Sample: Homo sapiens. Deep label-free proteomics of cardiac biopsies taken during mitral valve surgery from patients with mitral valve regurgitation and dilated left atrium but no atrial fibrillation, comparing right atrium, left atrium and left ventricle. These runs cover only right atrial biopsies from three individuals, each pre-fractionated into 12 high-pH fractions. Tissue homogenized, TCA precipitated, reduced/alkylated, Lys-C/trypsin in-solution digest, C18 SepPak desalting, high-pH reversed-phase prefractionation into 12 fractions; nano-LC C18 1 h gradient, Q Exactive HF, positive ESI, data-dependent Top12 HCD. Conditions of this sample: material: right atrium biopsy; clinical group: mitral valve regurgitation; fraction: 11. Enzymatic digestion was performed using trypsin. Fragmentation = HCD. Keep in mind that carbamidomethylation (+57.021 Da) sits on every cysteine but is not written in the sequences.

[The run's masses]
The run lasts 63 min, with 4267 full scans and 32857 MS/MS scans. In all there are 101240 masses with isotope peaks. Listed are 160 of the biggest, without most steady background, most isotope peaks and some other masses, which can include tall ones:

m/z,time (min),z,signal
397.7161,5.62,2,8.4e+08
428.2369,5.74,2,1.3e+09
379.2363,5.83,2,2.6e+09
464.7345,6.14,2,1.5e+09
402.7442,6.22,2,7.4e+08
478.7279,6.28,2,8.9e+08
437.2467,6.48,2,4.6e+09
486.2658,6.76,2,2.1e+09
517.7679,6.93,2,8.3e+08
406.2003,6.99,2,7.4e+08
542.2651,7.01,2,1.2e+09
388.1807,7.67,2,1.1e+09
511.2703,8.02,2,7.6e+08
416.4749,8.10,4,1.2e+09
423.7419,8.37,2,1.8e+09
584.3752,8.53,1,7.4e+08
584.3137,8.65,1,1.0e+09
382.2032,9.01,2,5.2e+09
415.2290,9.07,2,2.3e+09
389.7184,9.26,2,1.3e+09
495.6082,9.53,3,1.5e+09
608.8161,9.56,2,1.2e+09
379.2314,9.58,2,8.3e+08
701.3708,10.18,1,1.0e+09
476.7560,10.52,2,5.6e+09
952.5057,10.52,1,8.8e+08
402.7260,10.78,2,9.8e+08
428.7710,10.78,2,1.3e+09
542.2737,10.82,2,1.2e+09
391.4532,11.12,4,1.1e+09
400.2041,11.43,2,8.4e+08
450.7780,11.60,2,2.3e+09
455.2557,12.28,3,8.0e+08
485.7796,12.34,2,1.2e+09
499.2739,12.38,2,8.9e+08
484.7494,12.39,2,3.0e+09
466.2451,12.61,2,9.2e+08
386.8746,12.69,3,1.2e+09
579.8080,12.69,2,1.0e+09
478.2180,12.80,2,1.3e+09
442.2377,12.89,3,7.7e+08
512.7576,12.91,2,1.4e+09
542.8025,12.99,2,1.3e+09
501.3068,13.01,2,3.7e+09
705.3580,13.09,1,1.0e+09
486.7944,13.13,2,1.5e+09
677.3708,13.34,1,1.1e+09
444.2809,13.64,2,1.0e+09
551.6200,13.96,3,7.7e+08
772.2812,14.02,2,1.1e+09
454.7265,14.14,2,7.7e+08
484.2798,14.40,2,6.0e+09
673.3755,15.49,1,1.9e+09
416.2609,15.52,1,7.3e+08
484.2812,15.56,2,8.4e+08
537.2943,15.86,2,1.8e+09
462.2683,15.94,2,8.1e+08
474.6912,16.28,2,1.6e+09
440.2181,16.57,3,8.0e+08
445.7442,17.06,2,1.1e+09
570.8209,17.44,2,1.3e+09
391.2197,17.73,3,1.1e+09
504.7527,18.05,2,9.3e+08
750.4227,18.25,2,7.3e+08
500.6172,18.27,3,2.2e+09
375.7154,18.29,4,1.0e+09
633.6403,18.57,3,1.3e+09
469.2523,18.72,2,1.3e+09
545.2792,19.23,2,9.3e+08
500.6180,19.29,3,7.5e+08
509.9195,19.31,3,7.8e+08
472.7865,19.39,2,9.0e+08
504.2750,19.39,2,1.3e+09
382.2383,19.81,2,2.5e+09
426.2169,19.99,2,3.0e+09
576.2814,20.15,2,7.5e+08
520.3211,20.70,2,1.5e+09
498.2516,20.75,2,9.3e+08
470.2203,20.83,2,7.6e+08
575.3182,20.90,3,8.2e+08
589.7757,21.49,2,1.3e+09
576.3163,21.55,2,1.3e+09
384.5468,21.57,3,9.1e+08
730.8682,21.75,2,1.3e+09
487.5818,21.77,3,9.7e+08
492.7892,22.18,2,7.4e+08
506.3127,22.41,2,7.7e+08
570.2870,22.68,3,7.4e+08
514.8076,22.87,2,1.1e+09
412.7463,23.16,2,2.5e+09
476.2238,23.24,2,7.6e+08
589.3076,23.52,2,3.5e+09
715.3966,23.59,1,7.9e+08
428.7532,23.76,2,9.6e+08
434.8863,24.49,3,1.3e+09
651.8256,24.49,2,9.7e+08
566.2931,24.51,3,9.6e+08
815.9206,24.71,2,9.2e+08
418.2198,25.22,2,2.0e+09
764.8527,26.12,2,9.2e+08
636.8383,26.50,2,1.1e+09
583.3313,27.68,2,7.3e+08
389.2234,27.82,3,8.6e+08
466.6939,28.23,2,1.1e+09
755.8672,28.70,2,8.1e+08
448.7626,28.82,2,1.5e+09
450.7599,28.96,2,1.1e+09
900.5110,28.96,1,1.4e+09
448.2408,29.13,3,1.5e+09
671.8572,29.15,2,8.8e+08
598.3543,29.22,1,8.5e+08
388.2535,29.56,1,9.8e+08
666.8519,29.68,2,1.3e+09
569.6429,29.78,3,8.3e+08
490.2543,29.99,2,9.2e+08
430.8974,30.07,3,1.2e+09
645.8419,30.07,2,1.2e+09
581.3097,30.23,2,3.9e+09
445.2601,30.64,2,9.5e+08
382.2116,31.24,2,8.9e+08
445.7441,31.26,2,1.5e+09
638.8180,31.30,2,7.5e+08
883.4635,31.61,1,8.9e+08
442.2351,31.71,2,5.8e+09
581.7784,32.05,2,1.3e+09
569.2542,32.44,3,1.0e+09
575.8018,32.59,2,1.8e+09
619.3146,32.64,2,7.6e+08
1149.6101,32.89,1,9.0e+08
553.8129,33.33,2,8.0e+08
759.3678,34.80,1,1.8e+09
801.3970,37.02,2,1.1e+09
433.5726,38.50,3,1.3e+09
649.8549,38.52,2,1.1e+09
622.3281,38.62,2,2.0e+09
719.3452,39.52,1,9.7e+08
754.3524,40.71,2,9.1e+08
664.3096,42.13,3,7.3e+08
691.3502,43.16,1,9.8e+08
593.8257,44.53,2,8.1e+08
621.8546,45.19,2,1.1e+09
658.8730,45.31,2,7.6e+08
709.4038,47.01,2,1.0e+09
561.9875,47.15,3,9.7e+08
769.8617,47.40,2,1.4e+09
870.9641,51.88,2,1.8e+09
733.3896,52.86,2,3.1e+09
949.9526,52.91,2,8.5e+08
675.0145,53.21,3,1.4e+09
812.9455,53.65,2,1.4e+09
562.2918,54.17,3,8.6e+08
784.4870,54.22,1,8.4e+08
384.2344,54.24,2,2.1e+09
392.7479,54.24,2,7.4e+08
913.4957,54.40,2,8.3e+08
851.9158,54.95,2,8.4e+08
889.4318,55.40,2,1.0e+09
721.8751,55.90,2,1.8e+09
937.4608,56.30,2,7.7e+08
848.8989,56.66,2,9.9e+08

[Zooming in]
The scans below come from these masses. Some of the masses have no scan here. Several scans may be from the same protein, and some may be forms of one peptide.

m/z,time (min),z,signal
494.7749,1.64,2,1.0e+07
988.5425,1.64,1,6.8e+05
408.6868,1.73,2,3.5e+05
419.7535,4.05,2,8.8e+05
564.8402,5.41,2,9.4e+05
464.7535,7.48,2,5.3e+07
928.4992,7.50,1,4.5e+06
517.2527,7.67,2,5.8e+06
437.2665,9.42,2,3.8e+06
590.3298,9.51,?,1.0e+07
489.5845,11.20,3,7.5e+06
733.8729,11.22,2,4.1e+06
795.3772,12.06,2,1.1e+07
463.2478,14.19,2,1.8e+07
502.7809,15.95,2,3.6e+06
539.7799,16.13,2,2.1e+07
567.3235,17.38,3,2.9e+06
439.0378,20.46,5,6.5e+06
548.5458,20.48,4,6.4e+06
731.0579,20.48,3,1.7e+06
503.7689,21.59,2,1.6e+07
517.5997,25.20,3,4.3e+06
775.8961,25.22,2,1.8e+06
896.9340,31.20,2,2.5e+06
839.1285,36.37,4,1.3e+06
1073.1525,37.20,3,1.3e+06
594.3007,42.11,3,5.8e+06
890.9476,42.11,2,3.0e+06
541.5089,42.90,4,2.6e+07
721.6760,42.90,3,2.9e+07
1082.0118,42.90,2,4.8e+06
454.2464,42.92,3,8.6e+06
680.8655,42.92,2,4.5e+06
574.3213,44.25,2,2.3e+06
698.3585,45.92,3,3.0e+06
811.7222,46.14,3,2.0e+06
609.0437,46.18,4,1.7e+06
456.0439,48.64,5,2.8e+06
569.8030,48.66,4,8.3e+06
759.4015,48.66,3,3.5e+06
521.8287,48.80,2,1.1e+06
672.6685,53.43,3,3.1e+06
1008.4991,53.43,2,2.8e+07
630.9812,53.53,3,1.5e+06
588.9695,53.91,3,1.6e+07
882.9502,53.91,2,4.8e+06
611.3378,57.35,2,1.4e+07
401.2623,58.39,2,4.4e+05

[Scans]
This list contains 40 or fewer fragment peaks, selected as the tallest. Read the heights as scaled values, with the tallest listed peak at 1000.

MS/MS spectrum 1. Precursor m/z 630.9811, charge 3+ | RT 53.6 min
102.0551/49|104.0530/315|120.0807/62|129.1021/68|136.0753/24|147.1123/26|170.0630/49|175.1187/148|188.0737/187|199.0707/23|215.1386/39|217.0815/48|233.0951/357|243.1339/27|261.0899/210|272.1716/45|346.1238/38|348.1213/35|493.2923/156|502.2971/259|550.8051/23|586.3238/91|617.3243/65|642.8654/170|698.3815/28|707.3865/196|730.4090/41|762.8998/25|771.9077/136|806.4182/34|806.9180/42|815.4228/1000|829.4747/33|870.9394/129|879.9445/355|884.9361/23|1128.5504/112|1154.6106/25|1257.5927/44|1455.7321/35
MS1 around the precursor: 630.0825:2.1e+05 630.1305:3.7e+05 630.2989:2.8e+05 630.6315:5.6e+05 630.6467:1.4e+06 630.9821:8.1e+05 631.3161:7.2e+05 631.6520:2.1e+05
Assigned peaks: y1 175.1187, y4 502.2971, y5 617.3243, y6 730.4090, y7 829.4747, y8^2 493.2923, y9^2 550.8051, y10^2 586.3238, y11^2 642.8654, y12^2 707.3865, y13^2 771.9077, y14^2 815.4228, y15^2 879.9445, b2 261.0899, b3 348.1213, y10-17 1154.6106, y12-18^2 698.3815, y13-18^2 762.8998, y14-18^2 806.4182, y14-17^2 806.9180, y15-18^2 870.9394, a2 233.0951, int(ES-18) 199.0707, int(EL-28) 215.1386, int(ES) 217.0815, int(EL) 243.1339, int(ESE) 346.1238, immonium E 102.0551, immonium M 104.0530
Candidates:
#1 MESEELADRVLDVVER via the M+1 peak: high
Protein: Ectonucleoside triphosphate diphosphohydrolase 1 (ENTPD1, P49961)

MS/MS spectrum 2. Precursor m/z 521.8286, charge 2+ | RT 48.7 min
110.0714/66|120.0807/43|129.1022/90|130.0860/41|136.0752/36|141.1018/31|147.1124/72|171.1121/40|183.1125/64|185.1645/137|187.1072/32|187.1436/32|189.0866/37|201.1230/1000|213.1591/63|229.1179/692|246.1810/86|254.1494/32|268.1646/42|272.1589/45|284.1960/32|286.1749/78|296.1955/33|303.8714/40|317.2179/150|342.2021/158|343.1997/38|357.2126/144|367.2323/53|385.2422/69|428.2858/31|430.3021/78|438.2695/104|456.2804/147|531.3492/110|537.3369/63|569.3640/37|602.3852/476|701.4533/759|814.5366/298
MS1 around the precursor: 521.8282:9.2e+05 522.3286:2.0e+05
Assigned peaks: y1 147.1124, y2 246.1810, y3 317.2179, y4 430.3021, y5 531.3492, y6 602.3852, y7 701.4533, y8 814.5366, b2 229.1179, b3 342.2021, y1-18 129.1022, y1-17 130.0860, a2 201.1230, int(VA) 171.1121, int(IV-28) 185.1645, int(IV) 213.1591, int(VAT-18) 254.1494, int(ATI-18) 268.1646, int(VAT) 272.1589, int(IVA) 284.1960, int(ATI) 286.1749, int(ATIA) 357.2126, int(IVAT) 385.2422
Candidates:
#1 DLIVATIAVK: high
Protein: Bifunctional purine biosynthesis protein ATIC (ATIC, P31939)

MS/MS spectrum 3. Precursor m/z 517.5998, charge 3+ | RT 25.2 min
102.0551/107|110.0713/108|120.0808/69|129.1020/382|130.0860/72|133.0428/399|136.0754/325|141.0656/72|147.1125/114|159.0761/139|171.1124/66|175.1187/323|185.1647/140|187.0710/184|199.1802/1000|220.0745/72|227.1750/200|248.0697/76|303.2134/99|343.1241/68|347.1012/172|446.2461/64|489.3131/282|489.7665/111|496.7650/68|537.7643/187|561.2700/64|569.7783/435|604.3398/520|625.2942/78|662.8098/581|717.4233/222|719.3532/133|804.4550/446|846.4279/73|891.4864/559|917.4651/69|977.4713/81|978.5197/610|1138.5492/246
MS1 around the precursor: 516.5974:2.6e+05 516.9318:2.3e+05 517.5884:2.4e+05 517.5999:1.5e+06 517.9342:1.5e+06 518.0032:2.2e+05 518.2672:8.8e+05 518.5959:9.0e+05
Assigned peaks: y1 175.1187, y2 303.2134, y4 489.3131, y5 604.3398, y6 717.4233, y7 804.4550, y8 891.4864, y8^2 446.2461, y9 978.5197, y9^2 489.7665, y10 1138.5492, y10^2 569.7783, y12^2 662.8098, y13^2 719.3532, b2 227.1750, y10-17^2 561.2700, y11-18^2 625.2942, a2 199.1802, int(GE-28) 159.0761, int(LG) 171.1124, int(GE) 187.0710, int(CS-28) 220.0745, int(CS) 248.0697, int(GEC) 347.1012, immonium E 102.0551, immonium C(cam) 133.0428
Candidates:
#1 LLGECSSSIDSVKR: high
Protein: Nesprin-1 (SYNE1, Q8NF91)

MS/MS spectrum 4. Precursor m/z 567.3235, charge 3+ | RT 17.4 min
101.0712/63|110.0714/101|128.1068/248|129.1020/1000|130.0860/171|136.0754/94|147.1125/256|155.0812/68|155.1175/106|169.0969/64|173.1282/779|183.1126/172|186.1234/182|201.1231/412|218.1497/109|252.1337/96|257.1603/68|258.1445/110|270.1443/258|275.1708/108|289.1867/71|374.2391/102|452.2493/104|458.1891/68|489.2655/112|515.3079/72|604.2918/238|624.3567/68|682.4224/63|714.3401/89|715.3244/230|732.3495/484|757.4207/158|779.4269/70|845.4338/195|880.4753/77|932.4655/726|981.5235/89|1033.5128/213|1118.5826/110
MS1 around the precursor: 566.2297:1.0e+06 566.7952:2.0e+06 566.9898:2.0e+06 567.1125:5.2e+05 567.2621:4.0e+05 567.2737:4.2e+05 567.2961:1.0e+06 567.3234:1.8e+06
Assigned peaks: y1 147.1125, y2 218.1497, y3 289.1867, y4 452.2493, y7 779.4269, y8 880.4753, y9 981.5235, y10 1118.5826, y14^2 757.4207, b2 186.1234, b12^2 624.3567, y1-18 129.1020, y1-17 130.0860, y2-17 201.1231, b2-17 169.0969, immonium H 110.0714, immonium Y 136.0754
Candidates:
#1 GKGPLKHTTDVIYAAK via the M+1 peak: high
Protein: Catenin alpha-3 (CTNNA3, Q9UI47)

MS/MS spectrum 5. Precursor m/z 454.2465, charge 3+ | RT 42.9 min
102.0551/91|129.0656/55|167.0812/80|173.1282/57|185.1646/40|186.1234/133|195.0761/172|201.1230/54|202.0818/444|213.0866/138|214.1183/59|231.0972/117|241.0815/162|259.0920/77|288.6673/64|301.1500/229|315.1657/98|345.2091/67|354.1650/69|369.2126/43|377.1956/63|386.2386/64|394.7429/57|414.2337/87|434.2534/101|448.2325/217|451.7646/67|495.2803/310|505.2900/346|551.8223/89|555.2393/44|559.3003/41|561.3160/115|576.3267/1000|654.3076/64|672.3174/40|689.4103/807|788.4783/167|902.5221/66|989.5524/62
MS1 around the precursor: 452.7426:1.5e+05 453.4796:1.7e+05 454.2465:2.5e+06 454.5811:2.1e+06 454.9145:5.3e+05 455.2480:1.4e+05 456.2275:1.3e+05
Assigned peaks: y3 434.2534, y4 505.2900, y5 576.3267, y5^2 288.6673, y6 689.4103, y6^2 345.2091, y7 788.4783, y7^2 394.7429, y8 902.5221, y8^2 451.7646, y9 989.5524, y9^2 495.2803, y10^2 551.8223, b2 259.0920, b6 672.3174, y5-17 559.3003, b2-18 241.0815, b3-18 354.1650, b5-18 555.2393, b6-18 654.3076, a1 102.0551, a2 231.0972, int(LS-28) 173.1282, int(NV-28) 186.1234, int(LS) 201.1230, int(SN) 202.0818, int(NV) 214.1183, int(SNV) 301.1500, int(LSN) 315.1657, int(LSNV) 414.2337
Candidates:
#1 EELSNVLAAMRK: high
Protein: Large ribosomal subunit protein eL36 (RPL36, Q9Y3U8)

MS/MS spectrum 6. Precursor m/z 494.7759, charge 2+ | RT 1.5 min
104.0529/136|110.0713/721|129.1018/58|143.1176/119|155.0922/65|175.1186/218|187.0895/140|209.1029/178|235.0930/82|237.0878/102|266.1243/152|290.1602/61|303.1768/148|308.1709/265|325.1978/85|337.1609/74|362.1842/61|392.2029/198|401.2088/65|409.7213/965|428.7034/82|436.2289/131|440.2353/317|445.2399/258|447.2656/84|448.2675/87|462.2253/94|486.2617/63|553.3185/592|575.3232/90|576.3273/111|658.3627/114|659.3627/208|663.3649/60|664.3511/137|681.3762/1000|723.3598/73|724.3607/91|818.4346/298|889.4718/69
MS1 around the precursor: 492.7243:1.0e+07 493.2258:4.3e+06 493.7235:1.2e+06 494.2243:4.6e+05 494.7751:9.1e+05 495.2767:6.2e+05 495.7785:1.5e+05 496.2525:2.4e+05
Assigned peaks: y1 175.1186, y2 303.1768, y3 440.2353, y4 553.3185, y5 681.3762, y6 818.4346, y6^2 409.7213, y7 889.4718, y7^2 445.2399, b3 308.1709, b4 436.2289, y5-17 664.3511, y6-17^2 401.2088, b3-18 290.1602, a2 143.1176, parent-17^2 486.2617, int(AH) 209.1029, int(HQ) 266.1243, int(AHQ) 337.1609, immonium H 110.0713
Candidates:
#1 VAHQLHQR: high
Protein: Sushi domain-containing protein 2 (SUSD2, Q9UGT4)

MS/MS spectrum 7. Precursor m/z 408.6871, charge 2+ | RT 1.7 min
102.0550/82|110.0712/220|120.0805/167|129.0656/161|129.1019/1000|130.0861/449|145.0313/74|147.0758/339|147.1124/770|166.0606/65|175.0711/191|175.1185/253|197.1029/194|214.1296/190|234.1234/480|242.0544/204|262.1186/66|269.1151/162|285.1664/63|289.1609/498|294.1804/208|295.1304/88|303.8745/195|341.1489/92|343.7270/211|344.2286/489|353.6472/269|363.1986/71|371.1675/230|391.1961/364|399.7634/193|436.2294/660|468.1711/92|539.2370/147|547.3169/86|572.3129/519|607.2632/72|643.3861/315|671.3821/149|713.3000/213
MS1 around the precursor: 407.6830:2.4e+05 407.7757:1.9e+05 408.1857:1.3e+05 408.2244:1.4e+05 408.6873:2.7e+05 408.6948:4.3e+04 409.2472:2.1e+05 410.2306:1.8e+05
Assigned peaks: none
Candidates: no confident match

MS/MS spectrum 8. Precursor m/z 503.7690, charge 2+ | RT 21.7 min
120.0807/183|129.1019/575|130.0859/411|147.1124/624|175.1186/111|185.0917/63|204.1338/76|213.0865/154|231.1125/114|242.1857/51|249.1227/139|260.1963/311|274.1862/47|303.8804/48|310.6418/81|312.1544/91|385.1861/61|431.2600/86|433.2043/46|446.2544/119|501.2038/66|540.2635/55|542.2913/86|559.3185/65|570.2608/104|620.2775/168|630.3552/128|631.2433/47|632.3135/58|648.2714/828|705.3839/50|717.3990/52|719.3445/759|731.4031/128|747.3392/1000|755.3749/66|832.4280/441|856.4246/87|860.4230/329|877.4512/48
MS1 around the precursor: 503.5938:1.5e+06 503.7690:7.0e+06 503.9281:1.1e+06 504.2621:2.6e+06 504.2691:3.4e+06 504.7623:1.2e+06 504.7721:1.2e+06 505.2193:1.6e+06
Assigned peaks: y1 147.1124, y2 260.1963, y8^2 446.2544, b5 501.2038, b6 648.2714, b7 747.3392, b8 860.4230, y1-18 129.1019, y1-17 130.0859, y2-18 242.1857, b6-17 631.2433, a6 620.2775, a7 719.3445, a8 832.4280, immonium F 120.0807
Candidates:
#1 DRDGGFVLK: high
Protein: Obscurin-like protein 1 (OBSL1, O75147)

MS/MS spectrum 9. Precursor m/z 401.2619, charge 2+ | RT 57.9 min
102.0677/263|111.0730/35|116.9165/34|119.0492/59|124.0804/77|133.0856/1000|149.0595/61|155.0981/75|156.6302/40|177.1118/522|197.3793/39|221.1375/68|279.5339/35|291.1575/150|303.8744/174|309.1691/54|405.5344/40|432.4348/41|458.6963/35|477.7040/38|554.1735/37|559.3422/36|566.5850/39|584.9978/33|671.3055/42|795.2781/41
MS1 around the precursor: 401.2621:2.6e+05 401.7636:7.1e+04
Assigned peaks: none
Candidates: no confident match

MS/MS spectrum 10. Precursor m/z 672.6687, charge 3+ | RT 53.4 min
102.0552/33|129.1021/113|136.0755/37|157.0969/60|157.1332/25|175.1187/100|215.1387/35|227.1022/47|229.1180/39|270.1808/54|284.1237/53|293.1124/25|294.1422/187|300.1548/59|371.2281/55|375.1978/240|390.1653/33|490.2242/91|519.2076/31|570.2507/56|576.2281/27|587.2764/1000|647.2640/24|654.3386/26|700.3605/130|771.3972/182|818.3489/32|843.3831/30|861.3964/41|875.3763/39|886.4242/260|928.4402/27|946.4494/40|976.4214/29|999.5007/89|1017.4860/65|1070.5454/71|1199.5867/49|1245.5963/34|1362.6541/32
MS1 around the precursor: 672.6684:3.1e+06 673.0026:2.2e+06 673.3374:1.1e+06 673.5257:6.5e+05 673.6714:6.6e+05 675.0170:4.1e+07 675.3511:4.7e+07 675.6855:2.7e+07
Assigned peaks: y1 175.1187, y3 375.1978, y4 490.2242, y5 587.2764, y5^2 294.1422, y6 700.3605, y7 771.3972, y8 886.4242, y9 999.5007, y10 1070.5454, y11 1199.5867, y12 1362.6541, b2 157.0969, b3 270.1808, b4 371.2281, b7 654.3386, b9 946.4494, b10 1017.4860, b12 1245.5963, y5-17 570.2507, b9-18 928.4402, a2 129.1021, int(LT) 215.1387, int(PE) 227.1022, int(LD) 229.1180, int(GPE) 284.1237, int(EY) 293.1124, int(ALD) 300.1548, int(PEY) 390.1653, int(PEYE) 519.2076, immonium E 102.0552, immonium Y 136.0755
Candidates:
#1 GVLTGPEYEALDALPDAER: high
Protein: Nucleolar protein 3 (NOL3, O60936)

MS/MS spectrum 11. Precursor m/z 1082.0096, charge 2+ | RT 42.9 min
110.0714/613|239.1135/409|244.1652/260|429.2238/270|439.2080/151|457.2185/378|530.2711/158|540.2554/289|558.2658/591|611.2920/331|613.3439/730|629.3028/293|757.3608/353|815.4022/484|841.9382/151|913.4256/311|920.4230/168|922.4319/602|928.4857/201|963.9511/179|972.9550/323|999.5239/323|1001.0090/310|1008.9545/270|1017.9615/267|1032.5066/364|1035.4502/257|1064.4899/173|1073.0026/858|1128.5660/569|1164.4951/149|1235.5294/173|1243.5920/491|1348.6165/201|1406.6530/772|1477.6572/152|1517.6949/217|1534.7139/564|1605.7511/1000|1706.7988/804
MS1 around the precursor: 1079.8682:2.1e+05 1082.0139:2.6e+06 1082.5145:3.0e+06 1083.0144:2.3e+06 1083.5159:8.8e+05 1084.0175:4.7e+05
Assigned peaks: y4 613.3439, y6 815.4022, y7 928.4857, y8 999.5239, y9 1128.5660, y10 1243.5920, y11 1406.6530, y12 1534.7139, y13 1605.7511, y14 1706.7988, y15^2 922.4319, y16^2 972.9550, b4 457.2185, b5 558.2658, b6 629.3028, b7 757.3608, b8 920.4230, b9 1035.4502, b10 1164.4951, b11 1235.5294, b12 1348.6165, b17^2 1008.9545, y12-17 1517.6949, y15-18^2 913.4256, y16-18^2 963.9511, b4-18 439.2080, b5-18 540.2554, b6-18 611.2920, a4 429.2238, a5 530.2711, parent-18^2 1073.0026, int(TH) 239.1135, immonium H 110.0714
Candidates:
#1 AFTHTAQYDEAISDYFRK: high
Protein: Bifunctional purine biosynthesis protein ATIC (ATIC, P31939)

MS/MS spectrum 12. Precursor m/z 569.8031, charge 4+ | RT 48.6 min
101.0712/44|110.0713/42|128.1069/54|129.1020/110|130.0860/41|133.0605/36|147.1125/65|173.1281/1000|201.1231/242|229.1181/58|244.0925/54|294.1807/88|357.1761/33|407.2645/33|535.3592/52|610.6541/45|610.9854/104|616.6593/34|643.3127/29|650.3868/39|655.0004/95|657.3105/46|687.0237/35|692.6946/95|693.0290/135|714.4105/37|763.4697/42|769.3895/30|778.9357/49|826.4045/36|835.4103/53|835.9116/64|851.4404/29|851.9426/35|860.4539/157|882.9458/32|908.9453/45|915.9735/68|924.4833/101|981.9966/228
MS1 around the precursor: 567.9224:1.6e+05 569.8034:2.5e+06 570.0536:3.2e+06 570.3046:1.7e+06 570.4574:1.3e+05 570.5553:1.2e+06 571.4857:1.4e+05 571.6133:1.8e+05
Assigned peaks: y1 147.1125, y2 294.1807, y3 407.2645, y4 535.3592, y5 650.3868, y6 763.4697, y13^2 860.4539, y14^2 924.4833, y14^3 616.6593, y15^2 981.9966, y15^3 655.0004, y16^3 692.6946, b2 201.1231, y1-18 129.1020, y1-17 130.0860, y13-17^2 851.9426, y14-17^2 915.9735, a2 173.1281, int(ID) 229.1181, int(DQ) 244.0925, int(IDQ) 357.1761, immonium Q 101.0712, immonium H 110.0713, y16^3 13C 693.0290
Candidates:
#1 SIIDQYELREEHLDKIFK: high
Protein: Beta-taxilin (TXLNB, Q8N3L3)

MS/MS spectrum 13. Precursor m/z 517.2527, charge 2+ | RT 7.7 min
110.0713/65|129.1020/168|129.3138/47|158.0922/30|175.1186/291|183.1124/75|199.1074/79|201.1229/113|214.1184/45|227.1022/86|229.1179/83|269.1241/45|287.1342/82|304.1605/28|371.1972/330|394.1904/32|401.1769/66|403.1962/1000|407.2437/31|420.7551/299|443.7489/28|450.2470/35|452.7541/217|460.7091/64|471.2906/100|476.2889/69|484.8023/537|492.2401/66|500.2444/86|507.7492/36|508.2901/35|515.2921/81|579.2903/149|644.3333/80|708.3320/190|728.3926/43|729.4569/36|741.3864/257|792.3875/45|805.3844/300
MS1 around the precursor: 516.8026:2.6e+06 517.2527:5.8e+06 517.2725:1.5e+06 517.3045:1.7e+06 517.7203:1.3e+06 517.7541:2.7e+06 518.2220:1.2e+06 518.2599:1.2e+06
Assigned peaks: y1 175.1186, y3 450.2470, y4 579.2903, y5 708.3320, y6 805.3844, y6^2 403.1962, y7^2 460.7091, b2 229.1179, y1-17 158.0922, y4-64 515.2921, y5-64 644.3333, y6-64 741.3864, y6-64^2 371.1972, y6-18^2 394.1904, a2 201.1229, int(PE-28) 199.1074, int(PE) 227.1022
Candidates:
#1 LDPEEM(ox)KR: high
Protein: Mitochondrial import receptor subunit TOM5 homolog (TOMM5, Q8N4H5)

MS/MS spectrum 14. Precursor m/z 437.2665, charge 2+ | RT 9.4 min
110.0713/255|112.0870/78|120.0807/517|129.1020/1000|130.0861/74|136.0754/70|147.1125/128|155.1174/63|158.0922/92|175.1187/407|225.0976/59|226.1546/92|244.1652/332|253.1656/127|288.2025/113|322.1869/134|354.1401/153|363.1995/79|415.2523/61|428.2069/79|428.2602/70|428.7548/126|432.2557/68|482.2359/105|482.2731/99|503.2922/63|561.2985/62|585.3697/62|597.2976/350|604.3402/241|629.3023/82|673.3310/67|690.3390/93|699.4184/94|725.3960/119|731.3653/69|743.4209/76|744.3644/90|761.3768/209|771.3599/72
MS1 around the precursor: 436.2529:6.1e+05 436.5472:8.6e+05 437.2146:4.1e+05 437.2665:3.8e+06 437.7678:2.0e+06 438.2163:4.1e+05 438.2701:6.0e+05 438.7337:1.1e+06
Assigned peaks: y1 175.1187, y4 503.2922, y5 604.3402, b5 585.3697, b6 699.4184, y1-17 158.0922, y6-17 743.4209, b2-17 253.1656, parent-18^2 428.2602, parent-17^2 428.7548, immonium R-17 112.0870
Candidates:
#1 LRTTLNR: high
Protein: Syndetin (VPS50, Q96JG6)

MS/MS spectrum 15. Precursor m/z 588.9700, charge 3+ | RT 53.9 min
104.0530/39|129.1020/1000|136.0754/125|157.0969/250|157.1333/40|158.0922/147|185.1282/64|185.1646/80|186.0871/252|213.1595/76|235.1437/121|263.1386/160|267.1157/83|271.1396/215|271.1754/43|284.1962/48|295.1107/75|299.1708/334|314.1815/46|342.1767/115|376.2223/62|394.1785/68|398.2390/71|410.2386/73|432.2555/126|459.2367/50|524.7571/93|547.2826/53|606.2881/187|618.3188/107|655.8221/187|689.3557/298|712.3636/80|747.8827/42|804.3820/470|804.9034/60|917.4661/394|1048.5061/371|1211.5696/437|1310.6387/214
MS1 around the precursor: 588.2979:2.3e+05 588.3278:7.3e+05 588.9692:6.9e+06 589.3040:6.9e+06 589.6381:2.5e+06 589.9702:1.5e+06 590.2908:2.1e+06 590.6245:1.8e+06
Assigned peaks: y3 432.2555, y4 547.2826, y5 618.3188, y6 689.3557, y7 804.3820, y8 917.4661, y8^2 459.2367, y9 1048.5061, y9^2 524.7571, y10 1211.5696, y10^2 606.2881, y11 1310.6387, y11^2 655.8221, y12^2 712.3636, y13^2 747.8827, y14^2 804.9034, b2 157.0969, b3 271.1396, b4 342.1767, y7-17^2 394.1785, a2 129.1020, a4 314.1815, int(AI-28) 157.1333, int(NA-28) 158.0922, int(AI) 185.1282, int(IV-28) 185.1646, int(NA) 186.0871, int(IV) 213.1595, int(VY-28) 235.1437, int(VY) 263.1386, int(YM-28) 267.1157, int(AIV) 284.1962, int(YM) 295.1107, int(NAI) 299.1708, int(IVY) 376.2223, int(VNAI) 398.2390, immonium M 104.0530, immonium Y 136.0754
Candidates:
#1 GVNAIVYMIDAADREK: high
Protein: ADP-ribosylation factor-like protein 8B (ARL8B, Q9NVJ2)

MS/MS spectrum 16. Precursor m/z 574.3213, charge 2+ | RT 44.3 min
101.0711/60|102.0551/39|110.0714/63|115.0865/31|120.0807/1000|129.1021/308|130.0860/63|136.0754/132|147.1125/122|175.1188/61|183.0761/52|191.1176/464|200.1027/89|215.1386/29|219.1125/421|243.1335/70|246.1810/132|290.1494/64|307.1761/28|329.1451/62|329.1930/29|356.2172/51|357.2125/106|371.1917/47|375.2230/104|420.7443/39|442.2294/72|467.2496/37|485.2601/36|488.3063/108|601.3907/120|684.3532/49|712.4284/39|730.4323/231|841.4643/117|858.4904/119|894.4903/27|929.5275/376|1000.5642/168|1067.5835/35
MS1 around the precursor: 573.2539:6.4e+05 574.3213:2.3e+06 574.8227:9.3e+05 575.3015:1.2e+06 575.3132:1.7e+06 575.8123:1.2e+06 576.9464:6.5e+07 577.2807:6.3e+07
Assigned peaks: y1 147.1125, y2 246.1810, y3 375.2230, y4 488.3063, y5 601.3907, y6 730.4323, y7 858.4904, y8 929.5275, y9 1000.5642, b2 219.1125, b3 290.1494, y1-18 129.1021, y1-17 130.0860, y3-18 357.2125, y6-18 712.4284, y7-17 841.4643, y7-18^2 420.7443, a2 191.1176, int(AQ) 200.1027, int(EL-28) 215.1386, int(EL) 243.1335, int(AQE) 329.1451, int(ELI) 356.2172, int(QEL) 371.1917, int(AQEL) 442.2294, int(ELIE) 485.2601, immonium Q 101.0711, immonium E 102.0551, immonium F 120.0807
Candidates:
#1 FAAQELIEVK: high
Protein: N(6)-adenosine-methyltransferase catalytic subunit METTL3 (METTL3, Q86U44)

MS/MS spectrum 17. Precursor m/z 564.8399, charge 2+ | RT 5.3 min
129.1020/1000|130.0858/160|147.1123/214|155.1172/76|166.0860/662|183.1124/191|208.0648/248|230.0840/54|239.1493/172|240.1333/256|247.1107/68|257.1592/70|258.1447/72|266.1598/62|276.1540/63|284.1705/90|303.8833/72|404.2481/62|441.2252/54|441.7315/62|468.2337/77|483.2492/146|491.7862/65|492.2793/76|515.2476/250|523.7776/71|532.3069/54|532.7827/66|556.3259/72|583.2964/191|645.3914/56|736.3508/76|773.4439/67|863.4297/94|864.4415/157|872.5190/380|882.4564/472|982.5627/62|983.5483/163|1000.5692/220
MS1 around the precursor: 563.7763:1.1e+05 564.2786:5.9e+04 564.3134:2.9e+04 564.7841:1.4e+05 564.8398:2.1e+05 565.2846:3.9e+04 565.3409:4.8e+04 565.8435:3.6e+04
Assigned peaks: y1 147.1123, y2 276.1540, y3 404.2481, y4 532.3069, y5 645.3914, y6 773.4439, y7 872.5190, y8 1000.5692, b2 257.1592, b8 982.5627, b8^2 491.7862, y1-18 129.1020, y1-17 130.0858, y2-18 258.1447, y8-17 983.5483, y8-17^2 492.2793, b2-18 239.1493, b2-17 240.1333, parent-17^2 556.3259
Candidates:
#1 KQVQIQKEK: high
Protein: Beta-taxilin (TXLNB, Q8N3L3)

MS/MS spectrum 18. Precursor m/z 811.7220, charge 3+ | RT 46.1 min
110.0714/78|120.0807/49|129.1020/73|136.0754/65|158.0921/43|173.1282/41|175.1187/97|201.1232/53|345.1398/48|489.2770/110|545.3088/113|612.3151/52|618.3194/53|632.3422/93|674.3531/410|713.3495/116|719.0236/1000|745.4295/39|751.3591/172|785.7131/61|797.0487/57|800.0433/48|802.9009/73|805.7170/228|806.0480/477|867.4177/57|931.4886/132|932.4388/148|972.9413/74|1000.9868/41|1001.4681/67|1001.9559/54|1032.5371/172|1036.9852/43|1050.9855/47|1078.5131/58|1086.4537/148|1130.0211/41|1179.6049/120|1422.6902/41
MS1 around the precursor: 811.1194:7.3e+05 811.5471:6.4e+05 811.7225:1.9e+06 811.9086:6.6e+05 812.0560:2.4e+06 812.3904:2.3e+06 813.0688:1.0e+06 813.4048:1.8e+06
Assigned peaks: y1 175.1187, y5 489.2770, y6 618.3194, y9 1078.5131, y11^2 674.3531, y13^2 802.9009, y14^2 867.4177, y17^3 719.0236, b8 1086.4537, b14^2 972.9413, b16^2 1050.9855, b18^2 1130.0211, y1-17 158.0921, y8-17 932.4388, y16-17^2 1000.9868, parent-18^3 805.7170, parent-17^3 806.0480, int(VT-28) 173.1282, int(VT) 201.1232, immonium H 110.0714, immonium Y 136.0754
Candidates:
#1 YDHQREQELREW(diox)IEGVTGR: fairly high
Protein: Calponin-1 (CNN1, P51911)

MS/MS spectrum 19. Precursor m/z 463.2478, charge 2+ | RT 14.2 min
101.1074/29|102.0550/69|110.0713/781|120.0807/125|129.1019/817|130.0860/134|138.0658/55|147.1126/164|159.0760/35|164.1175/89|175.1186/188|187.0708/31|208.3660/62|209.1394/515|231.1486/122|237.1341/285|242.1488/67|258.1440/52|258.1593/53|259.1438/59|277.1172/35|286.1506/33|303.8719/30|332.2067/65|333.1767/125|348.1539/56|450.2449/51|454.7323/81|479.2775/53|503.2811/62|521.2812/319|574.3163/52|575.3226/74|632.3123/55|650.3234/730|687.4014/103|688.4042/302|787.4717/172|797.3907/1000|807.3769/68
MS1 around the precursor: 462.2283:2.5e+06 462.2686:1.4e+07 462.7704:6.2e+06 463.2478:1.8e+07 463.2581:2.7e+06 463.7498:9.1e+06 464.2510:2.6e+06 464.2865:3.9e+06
Assigned peaks: y1 175.1186, y3 450.2449, y4 521.2812, y5 650.3234, y6 797.3907, y2-17 286.1506, y5-18 632.3123, b2-18 258.1593, b2-17 259.1438, a1 101.1074, parent-17^2 454.7323, int(FEA) 348.1539, immonium E 102.0550, immonium F 120.0807
Candidates:
#1 KFEAFQR: high
Protein: Nesprin-1 (SYNE1, Q8NF91)

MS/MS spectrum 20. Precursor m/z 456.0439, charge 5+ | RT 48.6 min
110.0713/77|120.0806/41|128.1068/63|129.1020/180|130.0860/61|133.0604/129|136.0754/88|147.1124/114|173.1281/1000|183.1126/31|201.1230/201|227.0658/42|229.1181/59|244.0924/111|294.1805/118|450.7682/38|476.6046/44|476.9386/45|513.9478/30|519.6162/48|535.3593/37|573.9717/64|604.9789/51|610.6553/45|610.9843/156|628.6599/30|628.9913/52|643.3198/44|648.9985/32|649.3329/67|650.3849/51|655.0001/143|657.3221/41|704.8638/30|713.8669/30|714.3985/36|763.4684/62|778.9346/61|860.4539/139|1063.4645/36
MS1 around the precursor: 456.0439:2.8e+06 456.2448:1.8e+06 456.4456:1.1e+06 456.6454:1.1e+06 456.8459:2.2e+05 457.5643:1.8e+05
The same neutral mass as scan 12, in a different charge state and at about the same time. The peaks in common include scan 12's b2, y1, y2, y4, y5, y6, y13^2 and y15^3.
Assigned peaks: y1 147.1124, y2 294.1805, y4 535.3593, y5 650.3849, y6 763.4684, y7^2 450.7682, y11^2 714.3985, y11^3 476.6046, y12^3 519.6162, y13^2 860.4539, y13^3 573.9717, y15^3 655.0001, b2 201.1230, y1-18 129.1020, y1-17 130.0860, b2-18 183.1126, a2 173.1281, int(ID) 229.1181, int(DQ) 244.0924, immonium H 110.0713, immonium F 120.0806, immonium Y 136.0754, y11^3 13C 476.9386
Candidates:
#1 SIIDQYELREEHLDKIFK: high
Protein: Beta-taxilin (TXLNB, Q8N3L3)

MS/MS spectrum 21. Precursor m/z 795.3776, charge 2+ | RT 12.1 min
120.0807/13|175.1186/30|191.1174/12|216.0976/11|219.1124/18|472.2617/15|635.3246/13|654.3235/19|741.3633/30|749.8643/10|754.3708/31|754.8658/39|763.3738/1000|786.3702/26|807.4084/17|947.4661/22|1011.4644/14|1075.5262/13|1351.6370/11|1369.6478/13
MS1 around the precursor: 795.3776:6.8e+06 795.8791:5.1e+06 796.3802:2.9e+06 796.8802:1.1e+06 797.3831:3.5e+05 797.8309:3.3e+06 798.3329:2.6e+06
Assigned peaks: y1 175.1186, b2 219.1124, y4-17 472.2617, y5-17 635.3246, y7-17 807.4084, y9-17 1011.4644, b13-64 1351.6370, a2 191.1174, parent-64^2 763.3738, parent-18^2 786.3702, immonium F 120.0807
Candidates:
#1 FASQQGM(ox)TAYGTRR: low
Protein: Calponin-1 (CNN1, P51911), if the peptide is right

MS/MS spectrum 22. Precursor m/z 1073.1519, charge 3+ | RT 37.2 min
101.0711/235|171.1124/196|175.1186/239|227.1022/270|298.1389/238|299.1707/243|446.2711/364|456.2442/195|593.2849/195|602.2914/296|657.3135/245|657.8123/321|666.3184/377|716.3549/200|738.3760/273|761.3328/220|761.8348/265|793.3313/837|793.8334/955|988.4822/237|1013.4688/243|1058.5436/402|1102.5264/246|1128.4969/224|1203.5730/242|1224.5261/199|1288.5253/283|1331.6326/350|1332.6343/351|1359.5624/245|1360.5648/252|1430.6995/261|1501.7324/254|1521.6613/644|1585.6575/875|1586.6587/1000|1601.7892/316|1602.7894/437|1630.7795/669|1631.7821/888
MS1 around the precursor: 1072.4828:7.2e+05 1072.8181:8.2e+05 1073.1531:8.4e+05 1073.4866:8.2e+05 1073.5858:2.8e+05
Assigned peaks: y1 175.1186, y4 446.2711, y6 738.3760, y8 1013.4688, y9 1128.4969, y10 1288.5253, y11 1359.5624, y13 1585.6575, y13^2 793.3313, b2 171.1124, b3 299.1707, b9 988.4822, b10 1102.5264, b11 1203.5730, b11^2 602.2914, b12 1331.6326, b12^2 666.3184, b13 1430.6995, b14 1501.7324, b15 1630.7795, y10-64 1224.5261, y13-64 1521.6613, y13-64^2 761.3328, b11-18^2 593.2849, b12-18^2 657.3135, b12-17^2 657.8123, a15 1602.7894, int(EP) 227.1022, int(AEP) 298.1389, immonium Q 101.0711, y13-64^2 13C 761.8348, y13^2 13C 793.8334, b12 13C 1332.6343, y11 13C 1360.5648, y13 13C 1586.6587, b15 13C 1631.7821
Candidates:
#1 VAQAFREGENTQVAEPEACDQM(ox)YESLAR via the M+2 peak: high
Protein: Ubiquinol-cytochrome c reductase complex assembly factor 2 (UQCC2, Q9BRT2)

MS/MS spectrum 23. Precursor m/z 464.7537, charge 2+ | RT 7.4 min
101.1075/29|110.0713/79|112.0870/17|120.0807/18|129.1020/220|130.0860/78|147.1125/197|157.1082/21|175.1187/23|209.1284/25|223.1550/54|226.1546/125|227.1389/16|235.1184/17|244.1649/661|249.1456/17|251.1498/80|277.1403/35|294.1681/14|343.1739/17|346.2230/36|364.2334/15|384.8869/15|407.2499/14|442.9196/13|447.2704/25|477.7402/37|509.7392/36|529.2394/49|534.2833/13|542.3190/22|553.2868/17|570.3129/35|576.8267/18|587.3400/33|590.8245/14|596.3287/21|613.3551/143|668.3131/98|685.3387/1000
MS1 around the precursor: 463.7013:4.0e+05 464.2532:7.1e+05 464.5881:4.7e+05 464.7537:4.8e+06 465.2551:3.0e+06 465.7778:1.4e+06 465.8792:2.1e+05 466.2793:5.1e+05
Assigned peaks: y1 147.1125, y2 244.1649, b2 294.1681, b3 407.2499, b4 570.3129, b5 685.3387, b5^2 343.1739, y1-18 129.1020, y1-17 130.0860, y2-18 226.1546, y2-17 227.1389, b2-17 277.1403, b4-17 553.2868, b5-17 668.3131, a4 542.3190, int(HL-28) 223.1550, int(HL) 251.1498, int(HLYD) 529.2394, immonium K 101.1075, immonium H 110.0713, immonium R-17 112.0870
Candidates:
#1 RHLYDPK: high
Protein: Calponin-1 (CNN1, P51911) (or a close relative)

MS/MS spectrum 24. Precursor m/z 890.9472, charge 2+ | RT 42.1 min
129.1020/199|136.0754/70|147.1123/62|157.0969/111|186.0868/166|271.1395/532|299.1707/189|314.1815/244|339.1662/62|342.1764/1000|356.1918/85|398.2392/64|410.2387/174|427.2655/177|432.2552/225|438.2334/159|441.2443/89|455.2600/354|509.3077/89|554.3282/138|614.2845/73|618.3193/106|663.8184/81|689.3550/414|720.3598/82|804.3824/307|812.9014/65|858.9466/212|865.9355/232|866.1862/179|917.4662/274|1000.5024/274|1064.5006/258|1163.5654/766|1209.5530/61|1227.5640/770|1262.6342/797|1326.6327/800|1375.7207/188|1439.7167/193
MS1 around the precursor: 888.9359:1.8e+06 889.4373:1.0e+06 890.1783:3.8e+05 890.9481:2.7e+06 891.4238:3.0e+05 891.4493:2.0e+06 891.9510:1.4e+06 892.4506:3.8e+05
Against scan 15, this peptide measures about 15.99 Da heavier. Recurring here: that scan's b2, b3, b4, y3, y5, y6, y7 and y8. Moved by the same mass, divided by the ion's charge: that scan's y9 to 1064.5006, y10 to 1227.5640, y10^2 to 614.2845, y11 to 1326.6327, y11^2 to 663.8184.
Assigned peaks: y1 147.1123, y3 432.2552, y5 618.3193, y6 689.3550, y7 804.3824, y8 917.4662, y9 1064.5006, y10 1227.5640, y10^2 614.2845, y11 1326.6327, y11^2 663.8184, y12 1439.7167, y12^2 720.3598, y14^2 812.9014, b2 157.0969, b3 271.1395, b4 342.1764, b5 455.2600, b6 554.3282, b11 1163.5654, y9-64 1000.5024, y10-18 1209.5530, y11-64 1262.6342, y12-64 1375.7207, b5-17 438.2334, a2 129.1020, a4 314.1815, a5 427.2655, parent-64^2 858.9466, int(NA) 186.0868, int(NAI) 299.1707, int(VNAI) 398.2392, immonium Y 136.0754
Candidates:
#1 GVNAIVYM(ox)IDAADREK: high
Protein: ADP-ribosylation factor-like protein 8B (ARL8B, Q9NVJ2)

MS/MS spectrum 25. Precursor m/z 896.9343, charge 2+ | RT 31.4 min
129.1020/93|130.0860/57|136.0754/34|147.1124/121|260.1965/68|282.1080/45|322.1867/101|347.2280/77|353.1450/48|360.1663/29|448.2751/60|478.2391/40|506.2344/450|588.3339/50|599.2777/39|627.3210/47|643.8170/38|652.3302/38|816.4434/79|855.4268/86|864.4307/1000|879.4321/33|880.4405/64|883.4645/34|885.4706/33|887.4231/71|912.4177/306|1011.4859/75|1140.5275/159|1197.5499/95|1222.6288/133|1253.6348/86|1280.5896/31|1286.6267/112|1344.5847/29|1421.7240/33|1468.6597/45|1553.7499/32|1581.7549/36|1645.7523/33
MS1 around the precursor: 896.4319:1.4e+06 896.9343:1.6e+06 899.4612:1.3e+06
Assigned peaks: none
Candidates: no confident match

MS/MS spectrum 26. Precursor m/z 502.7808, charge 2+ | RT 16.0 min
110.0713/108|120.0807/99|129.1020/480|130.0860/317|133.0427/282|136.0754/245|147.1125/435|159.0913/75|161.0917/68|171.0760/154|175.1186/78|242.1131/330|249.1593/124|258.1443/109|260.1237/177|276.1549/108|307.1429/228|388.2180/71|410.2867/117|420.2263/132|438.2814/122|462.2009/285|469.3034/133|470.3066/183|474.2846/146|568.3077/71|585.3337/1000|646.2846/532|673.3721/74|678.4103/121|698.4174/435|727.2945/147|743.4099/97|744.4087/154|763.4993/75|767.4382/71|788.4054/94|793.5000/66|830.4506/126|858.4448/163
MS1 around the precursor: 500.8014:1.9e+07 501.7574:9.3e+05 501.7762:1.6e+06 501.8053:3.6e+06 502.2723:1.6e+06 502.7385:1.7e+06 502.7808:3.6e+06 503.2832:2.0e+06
Assigned peaks: y1 147.1125, y2 307.1429, y3 420.2263, b4 470.3066, b5 585.3337, b6 698.4174, b7 858.4448, y1-18 129.1020, y1-17 130.0860, b5-17 568.3077, a7 830.4506, immonium C(cam) 133.0427
Candidates:
#1 RIISDLCK: high
Protein: Ubiquitin-conjugating enzyme E2 Q1 (UBE2Q1, Q7Z7E8)

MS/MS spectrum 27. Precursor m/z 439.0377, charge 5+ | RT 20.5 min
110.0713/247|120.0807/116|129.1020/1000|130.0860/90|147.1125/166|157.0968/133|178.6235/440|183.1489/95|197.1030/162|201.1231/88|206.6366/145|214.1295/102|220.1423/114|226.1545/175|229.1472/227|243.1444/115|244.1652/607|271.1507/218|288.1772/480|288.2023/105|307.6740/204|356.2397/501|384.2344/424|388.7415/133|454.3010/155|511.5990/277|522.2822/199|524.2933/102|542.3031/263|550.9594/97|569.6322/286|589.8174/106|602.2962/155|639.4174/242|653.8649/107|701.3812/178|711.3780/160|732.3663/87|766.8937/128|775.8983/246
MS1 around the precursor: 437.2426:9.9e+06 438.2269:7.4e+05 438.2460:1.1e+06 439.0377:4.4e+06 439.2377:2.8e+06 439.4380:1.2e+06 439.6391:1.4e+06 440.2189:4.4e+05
Assigned peaks: y1 147.1125, y2 244.1652, y4 454.3010, y6 639.4174, y7^2 388.7415, y10^2 589.8174, y11^2 653.8649, y12^2 711.3780, y13^2 775.8983, y15^3 569.6322, b2 214.1295, b3 271.1507, b4 384.2344, b5^2 243.1444, b6 542.3031, y1-18 129.1020, y1-17 130.0860, y2-18 226.1545, y13-18^2 766.8937, b2-17 197.1030, b6-18 524.2933, a4 356.2397, int(GV) 157.0968, immonium H 110.0713
Candidates:
#1 GRGITGVEDKESWHGKPLPK: high
Protein: Transketolase (TKT, P29401)

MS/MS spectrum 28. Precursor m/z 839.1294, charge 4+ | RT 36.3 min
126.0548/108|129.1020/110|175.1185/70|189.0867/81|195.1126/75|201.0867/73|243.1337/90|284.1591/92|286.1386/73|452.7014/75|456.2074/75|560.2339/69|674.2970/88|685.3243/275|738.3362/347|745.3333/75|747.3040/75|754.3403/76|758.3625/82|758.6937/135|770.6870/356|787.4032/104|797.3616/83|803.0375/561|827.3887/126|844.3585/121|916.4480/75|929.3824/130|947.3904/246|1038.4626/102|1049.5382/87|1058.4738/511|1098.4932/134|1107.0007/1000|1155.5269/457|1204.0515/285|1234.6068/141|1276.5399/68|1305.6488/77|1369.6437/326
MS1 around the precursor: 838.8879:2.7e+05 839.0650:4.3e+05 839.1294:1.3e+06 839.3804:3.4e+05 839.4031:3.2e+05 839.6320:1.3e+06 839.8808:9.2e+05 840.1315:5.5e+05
Assigned peaks: y1 175.1185, y7 787.4032, y8 916.4480, y12 1369.6437, y12^2 685.3243, y14^2 827.3887, y18^2 1058.4738, y19^2 1107.0007, y19^3 738.3362, y20^2 1155.5269, y20^3 770.6870, y21^2 1204.0515, y21^3 803.0375, b2 189.0867, b7 674.2970, b8 745.3333, b10 947.3904, b3-18 284.1591, b5-18 456.2074, b10-18 929.3824, int(PP) 195.1126, int(AE) 201.0867, int(LGD) 286.1386, int(PPYSD) 560.2339, int(PYSDFH) 747.3040
Candidates:
#1 STLGDAEASDPPPPYSDFHPNNQESTLSHSR: fairly high
Protein: BRISC complex subunit Abraxas 2 (ABRAXAS2, Q15018)

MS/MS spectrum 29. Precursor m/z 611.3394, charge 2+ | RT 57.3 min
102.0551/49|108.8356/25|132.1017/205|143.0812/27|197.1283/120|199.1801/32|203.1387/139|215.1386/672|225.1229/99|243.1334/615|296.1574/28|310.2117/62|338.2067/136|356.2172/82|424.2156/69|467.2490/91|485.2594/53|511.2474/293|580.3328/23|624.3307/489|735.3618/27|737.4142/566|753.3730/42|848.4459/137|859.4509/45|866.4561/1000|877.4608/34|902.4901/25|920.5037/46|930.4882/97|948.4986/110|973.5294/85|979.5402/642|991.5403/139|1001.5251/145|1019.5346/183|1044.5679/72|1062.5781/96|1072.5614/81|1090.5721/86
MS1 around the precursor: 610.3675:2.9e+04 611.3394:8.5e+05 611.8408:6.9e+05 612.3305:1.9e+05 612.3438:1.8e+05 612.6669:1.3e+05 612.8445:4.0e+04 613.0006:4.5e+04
Assigned peaks: none
Candidates: unknown

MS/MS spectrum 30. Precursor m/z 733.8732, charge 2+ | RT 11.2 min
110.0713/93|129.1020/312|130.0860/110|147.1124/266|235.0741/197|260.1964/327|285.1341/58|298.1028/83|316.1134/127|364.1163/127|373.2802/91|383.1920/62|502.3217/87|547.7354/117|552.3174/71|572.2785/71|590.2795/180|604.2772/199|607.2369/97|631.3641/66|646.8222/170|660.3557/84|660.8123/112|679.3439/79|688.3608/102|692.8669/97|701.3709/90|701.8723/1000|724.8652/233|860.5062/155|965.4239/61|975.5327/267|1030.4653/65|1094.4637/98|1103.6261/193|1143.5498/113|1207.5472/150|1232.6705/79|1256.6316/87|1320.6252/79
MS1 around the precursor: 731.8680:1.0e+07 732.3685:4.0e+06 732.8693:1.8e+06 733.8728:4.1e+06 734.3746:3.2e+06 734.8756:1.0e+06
Assigned peaks: y1 147.1124, y2 260.1964, y3 373.2802, y4 502.3217, y5 631.3641, y7 860.5062, y8 975.5327, y9 1103.6261, y9^2 552.3174, y10 1232.6705, y11^2 660.3557, b2 235.0741, b3 364.1163, b5 607.2369, b8 965.4239, b9 1094.4637, b9^2 547.7354, b10 1207.5472, b10^2 604.2772, b11 1320.6252, y1-18 129.1020, y1-17 130.0860, b9-64 1030.4653, b10-64 1143.5498, b11-64 1256.6316, parent-64^2 701.8723, parent-18^2 724.8652
Candidates:
#1 M(ox)SEKDTKEEILK: high
Protein: Centrin-1 (CETN1, Q12798) (or a close relative)

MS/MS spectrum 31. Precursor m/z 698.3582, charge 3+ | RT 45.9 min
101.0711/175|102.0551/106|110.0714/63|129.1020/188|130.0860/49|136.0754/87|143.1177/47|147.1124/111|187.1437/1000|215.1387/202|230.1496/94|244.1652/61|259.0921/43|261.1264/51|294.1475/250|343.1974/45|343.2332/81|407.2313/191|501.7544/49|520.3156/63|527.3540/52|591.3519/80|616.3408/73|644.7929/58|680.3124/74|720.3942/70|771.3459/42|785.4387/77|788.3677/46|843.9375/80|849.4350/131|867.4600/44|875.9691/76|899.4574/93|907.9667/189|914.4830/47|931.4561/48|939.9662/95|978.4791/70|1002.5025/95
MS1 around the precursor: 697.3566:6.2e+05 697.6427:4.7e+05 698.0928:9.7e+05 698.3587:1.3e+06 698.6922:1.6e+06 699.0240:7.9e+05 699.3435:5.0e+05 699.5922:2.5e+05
Assigned peaks: y1 147.1124, y2 294.1475, y3 407.2313, y4 520.3156, y5 591.3519, y6 720.3942, y7 849.4350, y8 978.4791, y15^2 939.9662, b2 215.1387, b3 343.1974, b8 1002.5025, b8^2 501.7544, y1-18 129.1020, y1-17 130.0860, y2-64 230.1496, y3-64 343.2332, y5-64 527.3540, y7-64 785.4387, y8-64 914.4830, y15-64^2 907.9667, y15-17^2 931.4561, a2 187.1437, int(EE) 259.0921, int(M(ox)L) 261.1264, immonium Q 101.0711, immonium E 102.0551
Candidates:
#1 TLQM(ox)LRENLEEEAIIM(ox)K: high
Protein: NADH dehydrogenase [ubiquinone] 1 alpha subcomplex subunit 13 (NDUFA13, Q9P0J0)

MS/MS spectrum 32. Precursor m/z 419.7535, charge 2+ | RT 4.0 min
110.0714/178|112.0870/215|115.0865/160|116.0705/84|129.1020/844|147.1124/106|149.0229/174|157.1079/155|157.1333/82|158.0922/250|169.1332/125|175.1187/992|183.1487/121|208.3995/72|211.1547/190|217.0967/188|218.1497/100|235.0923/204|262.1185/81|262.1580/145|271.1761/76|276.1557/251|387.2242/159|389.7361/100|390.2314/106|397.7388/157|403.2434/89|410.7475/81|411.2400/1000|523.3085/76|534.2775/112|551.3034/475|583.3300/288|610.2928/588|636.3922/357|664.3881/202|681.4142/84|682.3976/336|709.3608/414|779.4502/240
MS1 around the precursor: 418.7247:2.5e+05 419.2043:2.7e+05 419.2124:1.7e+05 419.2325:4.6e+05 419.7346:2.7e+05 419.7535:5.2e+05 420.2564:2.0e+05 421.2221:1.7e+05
Assigned peaks: y1 175.1187, y5 583.3300, y6 682.3976, b5 551.3034, b5^2 276.1557, b6 664.3881, y1-18 157.1079, y1-17 158.0922, y2-17 271.1761, b5-17 534.2775, a5 523.3085, a6 636.3922, parent-18^2 410.7475, parent-17^2 411.2400, immonium H 110.0714, immonium R-17 112.0870
Candidates:
#1 RVGTHIR: high
Protein: Large ribosomal subunit protein eL36 (RPL36, Q9Y3U8)

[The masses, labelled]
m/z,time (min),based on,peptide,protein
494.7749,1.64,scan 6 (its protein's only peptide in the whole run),VAHQLHQR,SUSD2 (rests on one peptide)
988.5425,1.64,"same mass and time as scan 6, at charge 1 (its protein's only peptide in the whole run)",VAHQLHQR,SUSD2 (rests on one peptide)
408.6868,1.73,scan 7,no label,-
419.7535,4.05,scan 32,RVGTHIR,RPL36
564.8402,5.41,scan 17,KQVQIQKEK,TXLNB
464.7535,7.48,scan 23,RHLYDPK,CNN1 (or a close relative)
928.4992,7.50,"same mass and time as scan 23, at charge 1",RHLYDPK,CNN1 (or a close relative)
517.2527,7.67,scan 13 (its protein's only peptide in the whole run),LDPEEM(ox)KR,TOMM5 (rests on one peptide)
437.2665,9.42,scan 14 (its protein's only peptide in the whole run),LRTTLNR,VPS50 (rests on one peptide)
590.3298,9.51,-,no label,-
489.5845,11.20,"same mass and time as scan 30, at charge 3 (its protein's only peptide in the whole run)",M(ox)SEKDTKEEILK,CETN1 (or a close relative) (rests on one peptide)
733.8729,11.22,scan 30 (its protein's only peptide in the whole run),M(ox)SEKDTKEEILK,CETN1 (or a close relative) (rests on one peptide)
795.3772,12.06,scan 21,FASQQGM(ox)TAYGTRR (uncertain),"CNN1, if the peptide is right"
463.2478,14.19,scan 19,KFEAFQR,SYNE1
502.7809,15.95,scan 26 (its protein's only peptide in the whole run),RIISDLCK,UBE2Q1 (rests on one peptide)
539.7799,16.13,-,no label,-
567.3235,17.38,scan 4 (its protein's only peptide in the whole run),GKGPLKHTTDVIYAAK via the M+1 peak,CTNNA3 (rests on one peptide)
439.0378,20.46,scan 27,GRGITGVEDKESWHGKPLPK,TKT
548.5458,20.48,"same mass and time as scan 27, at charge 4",GRGITGVEDKESWHGKPLPK,TKT
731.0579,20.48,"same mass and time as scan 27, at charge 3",GRGITGVEDKESWHGKPLPK,TKT
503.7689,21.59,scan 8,DRDGGFVLK,OBSL1
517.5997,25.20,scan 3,LLGECSSSIDSVKR,SYNE1
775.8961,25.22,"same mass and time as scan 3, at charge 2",LLGECSSSIDSVKR,SYNE1
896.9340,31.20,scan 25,no label,-
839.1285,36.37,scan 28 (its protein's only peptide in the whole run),STLGDAEASDPPPPYSDFHPNNQESTLSHSR,ABRAXAS2 (rests on one peptide)
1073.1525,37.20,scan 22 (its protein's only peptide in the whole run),VAQAFREGENTQVAEPEACDQM(ox)YESLAR via the M+2 peak,UQCC2 (rests on one peptide)
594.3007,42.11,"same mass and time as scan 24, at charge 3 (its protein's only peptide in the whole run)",GVNAIVYM(ox)IDAADREK,ARL8B (rests on one peptide)
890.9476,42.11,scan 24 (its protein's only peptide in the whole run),GVNAIVYM(ox)IDAADREK,ARL8B (rests on one peptide)
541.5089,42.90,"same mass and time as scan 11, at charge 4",AFTHTAQYDEAISDYFRK,ATIC
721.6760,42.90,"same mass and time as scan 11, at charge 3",AFTHTAQYDEAISDYFRK,ATIC
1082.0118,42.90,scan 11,AFTHTAQYDEAISDYFRK,ATIC
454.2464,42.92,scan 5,EELSNVLAAMRK,RPL36
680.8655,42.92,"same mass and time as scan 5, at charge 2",EELSNVLAAMRK,RPL36
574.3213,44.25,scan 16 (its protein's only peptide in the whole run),FAAQELIEVK,METTL3 (rests on one peptide)
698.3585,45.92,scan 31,TLQM(ox)LRENLEEEAIIM(ox)K,NDUFA13
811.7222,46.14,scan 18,YDHQREQELREW(diox)IEGVTGR,CNN1
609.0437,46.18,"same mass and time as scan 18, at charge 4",YDHQREQELREW(diox)IEGVTGR,CNN1
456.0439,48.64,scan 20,SIIDQYELREEHLDKIFK,TXLNB
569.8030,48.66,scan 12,SIIDQYELREEHLDKIFK,TXLNB
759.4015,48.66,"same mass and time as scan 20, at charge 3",SIIDQYELREEHLDKIFK,TXLNB
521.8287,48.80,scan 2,DLIVATIAVK,ATIC
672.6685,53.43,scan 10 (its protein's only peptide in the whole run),GVLTGPEYEALDALPDAER,NOL3 (rests on one peptide)
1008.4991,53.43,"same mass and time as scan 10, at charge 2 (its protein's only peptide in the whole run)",GVLTGPEYEALDALPDAER,NOL3 (rests on one peptide)
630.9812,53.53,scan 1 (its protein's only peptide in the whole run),MESEELADRVLDVVER via the M+1 peak,ENTPD1 (rests on one peptide)
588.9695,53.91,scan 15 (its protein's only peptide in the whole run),GVNAIVYMIDAADREK,ARL8B (rests on one peptide)
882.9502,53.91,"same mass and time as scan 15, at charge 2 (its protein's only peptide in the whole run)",GVNAIVYMIDAADREK,ARL8B (rests on one peptide)
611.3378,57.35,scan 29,no label,-
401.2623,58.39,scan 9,no label,-

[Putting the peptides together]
- Scans 2 and 11: 2 peptides of Bifunctional purine biosynthesis protein ATIC (ATIC, P31939). These scans cover residues 178-195 and 417-426 of its 592 residues.
- Scans 3 and 19: 2 peptides of Nesprin-1 (SYNE1, Q8NF91). These scans cover residues 8041-8047 and 8376-8389 of its 8797 residues.
- Scans 5 and 32: 2 peptides of Large ribosomal subunit protein eL36 (RPL36, Q9Y3U8). These scans cover residues 76-82 and 88-99 of its 105 residues.
- Scans 12, 17 and 20: 2 peptides of Beta-taxilin (TXLNB, Q8N3L3). These scans cover residues 189-197 and 284-301 of its 684 residues.
- Scans 18 and 23: 2 peptides of Calponin-1 (CNN1, P51911). These scans cover residues 26-44 and 186-192 of its 297 residues. 1 of the peptides could also come from a close relative. Scan 21 may belong here too.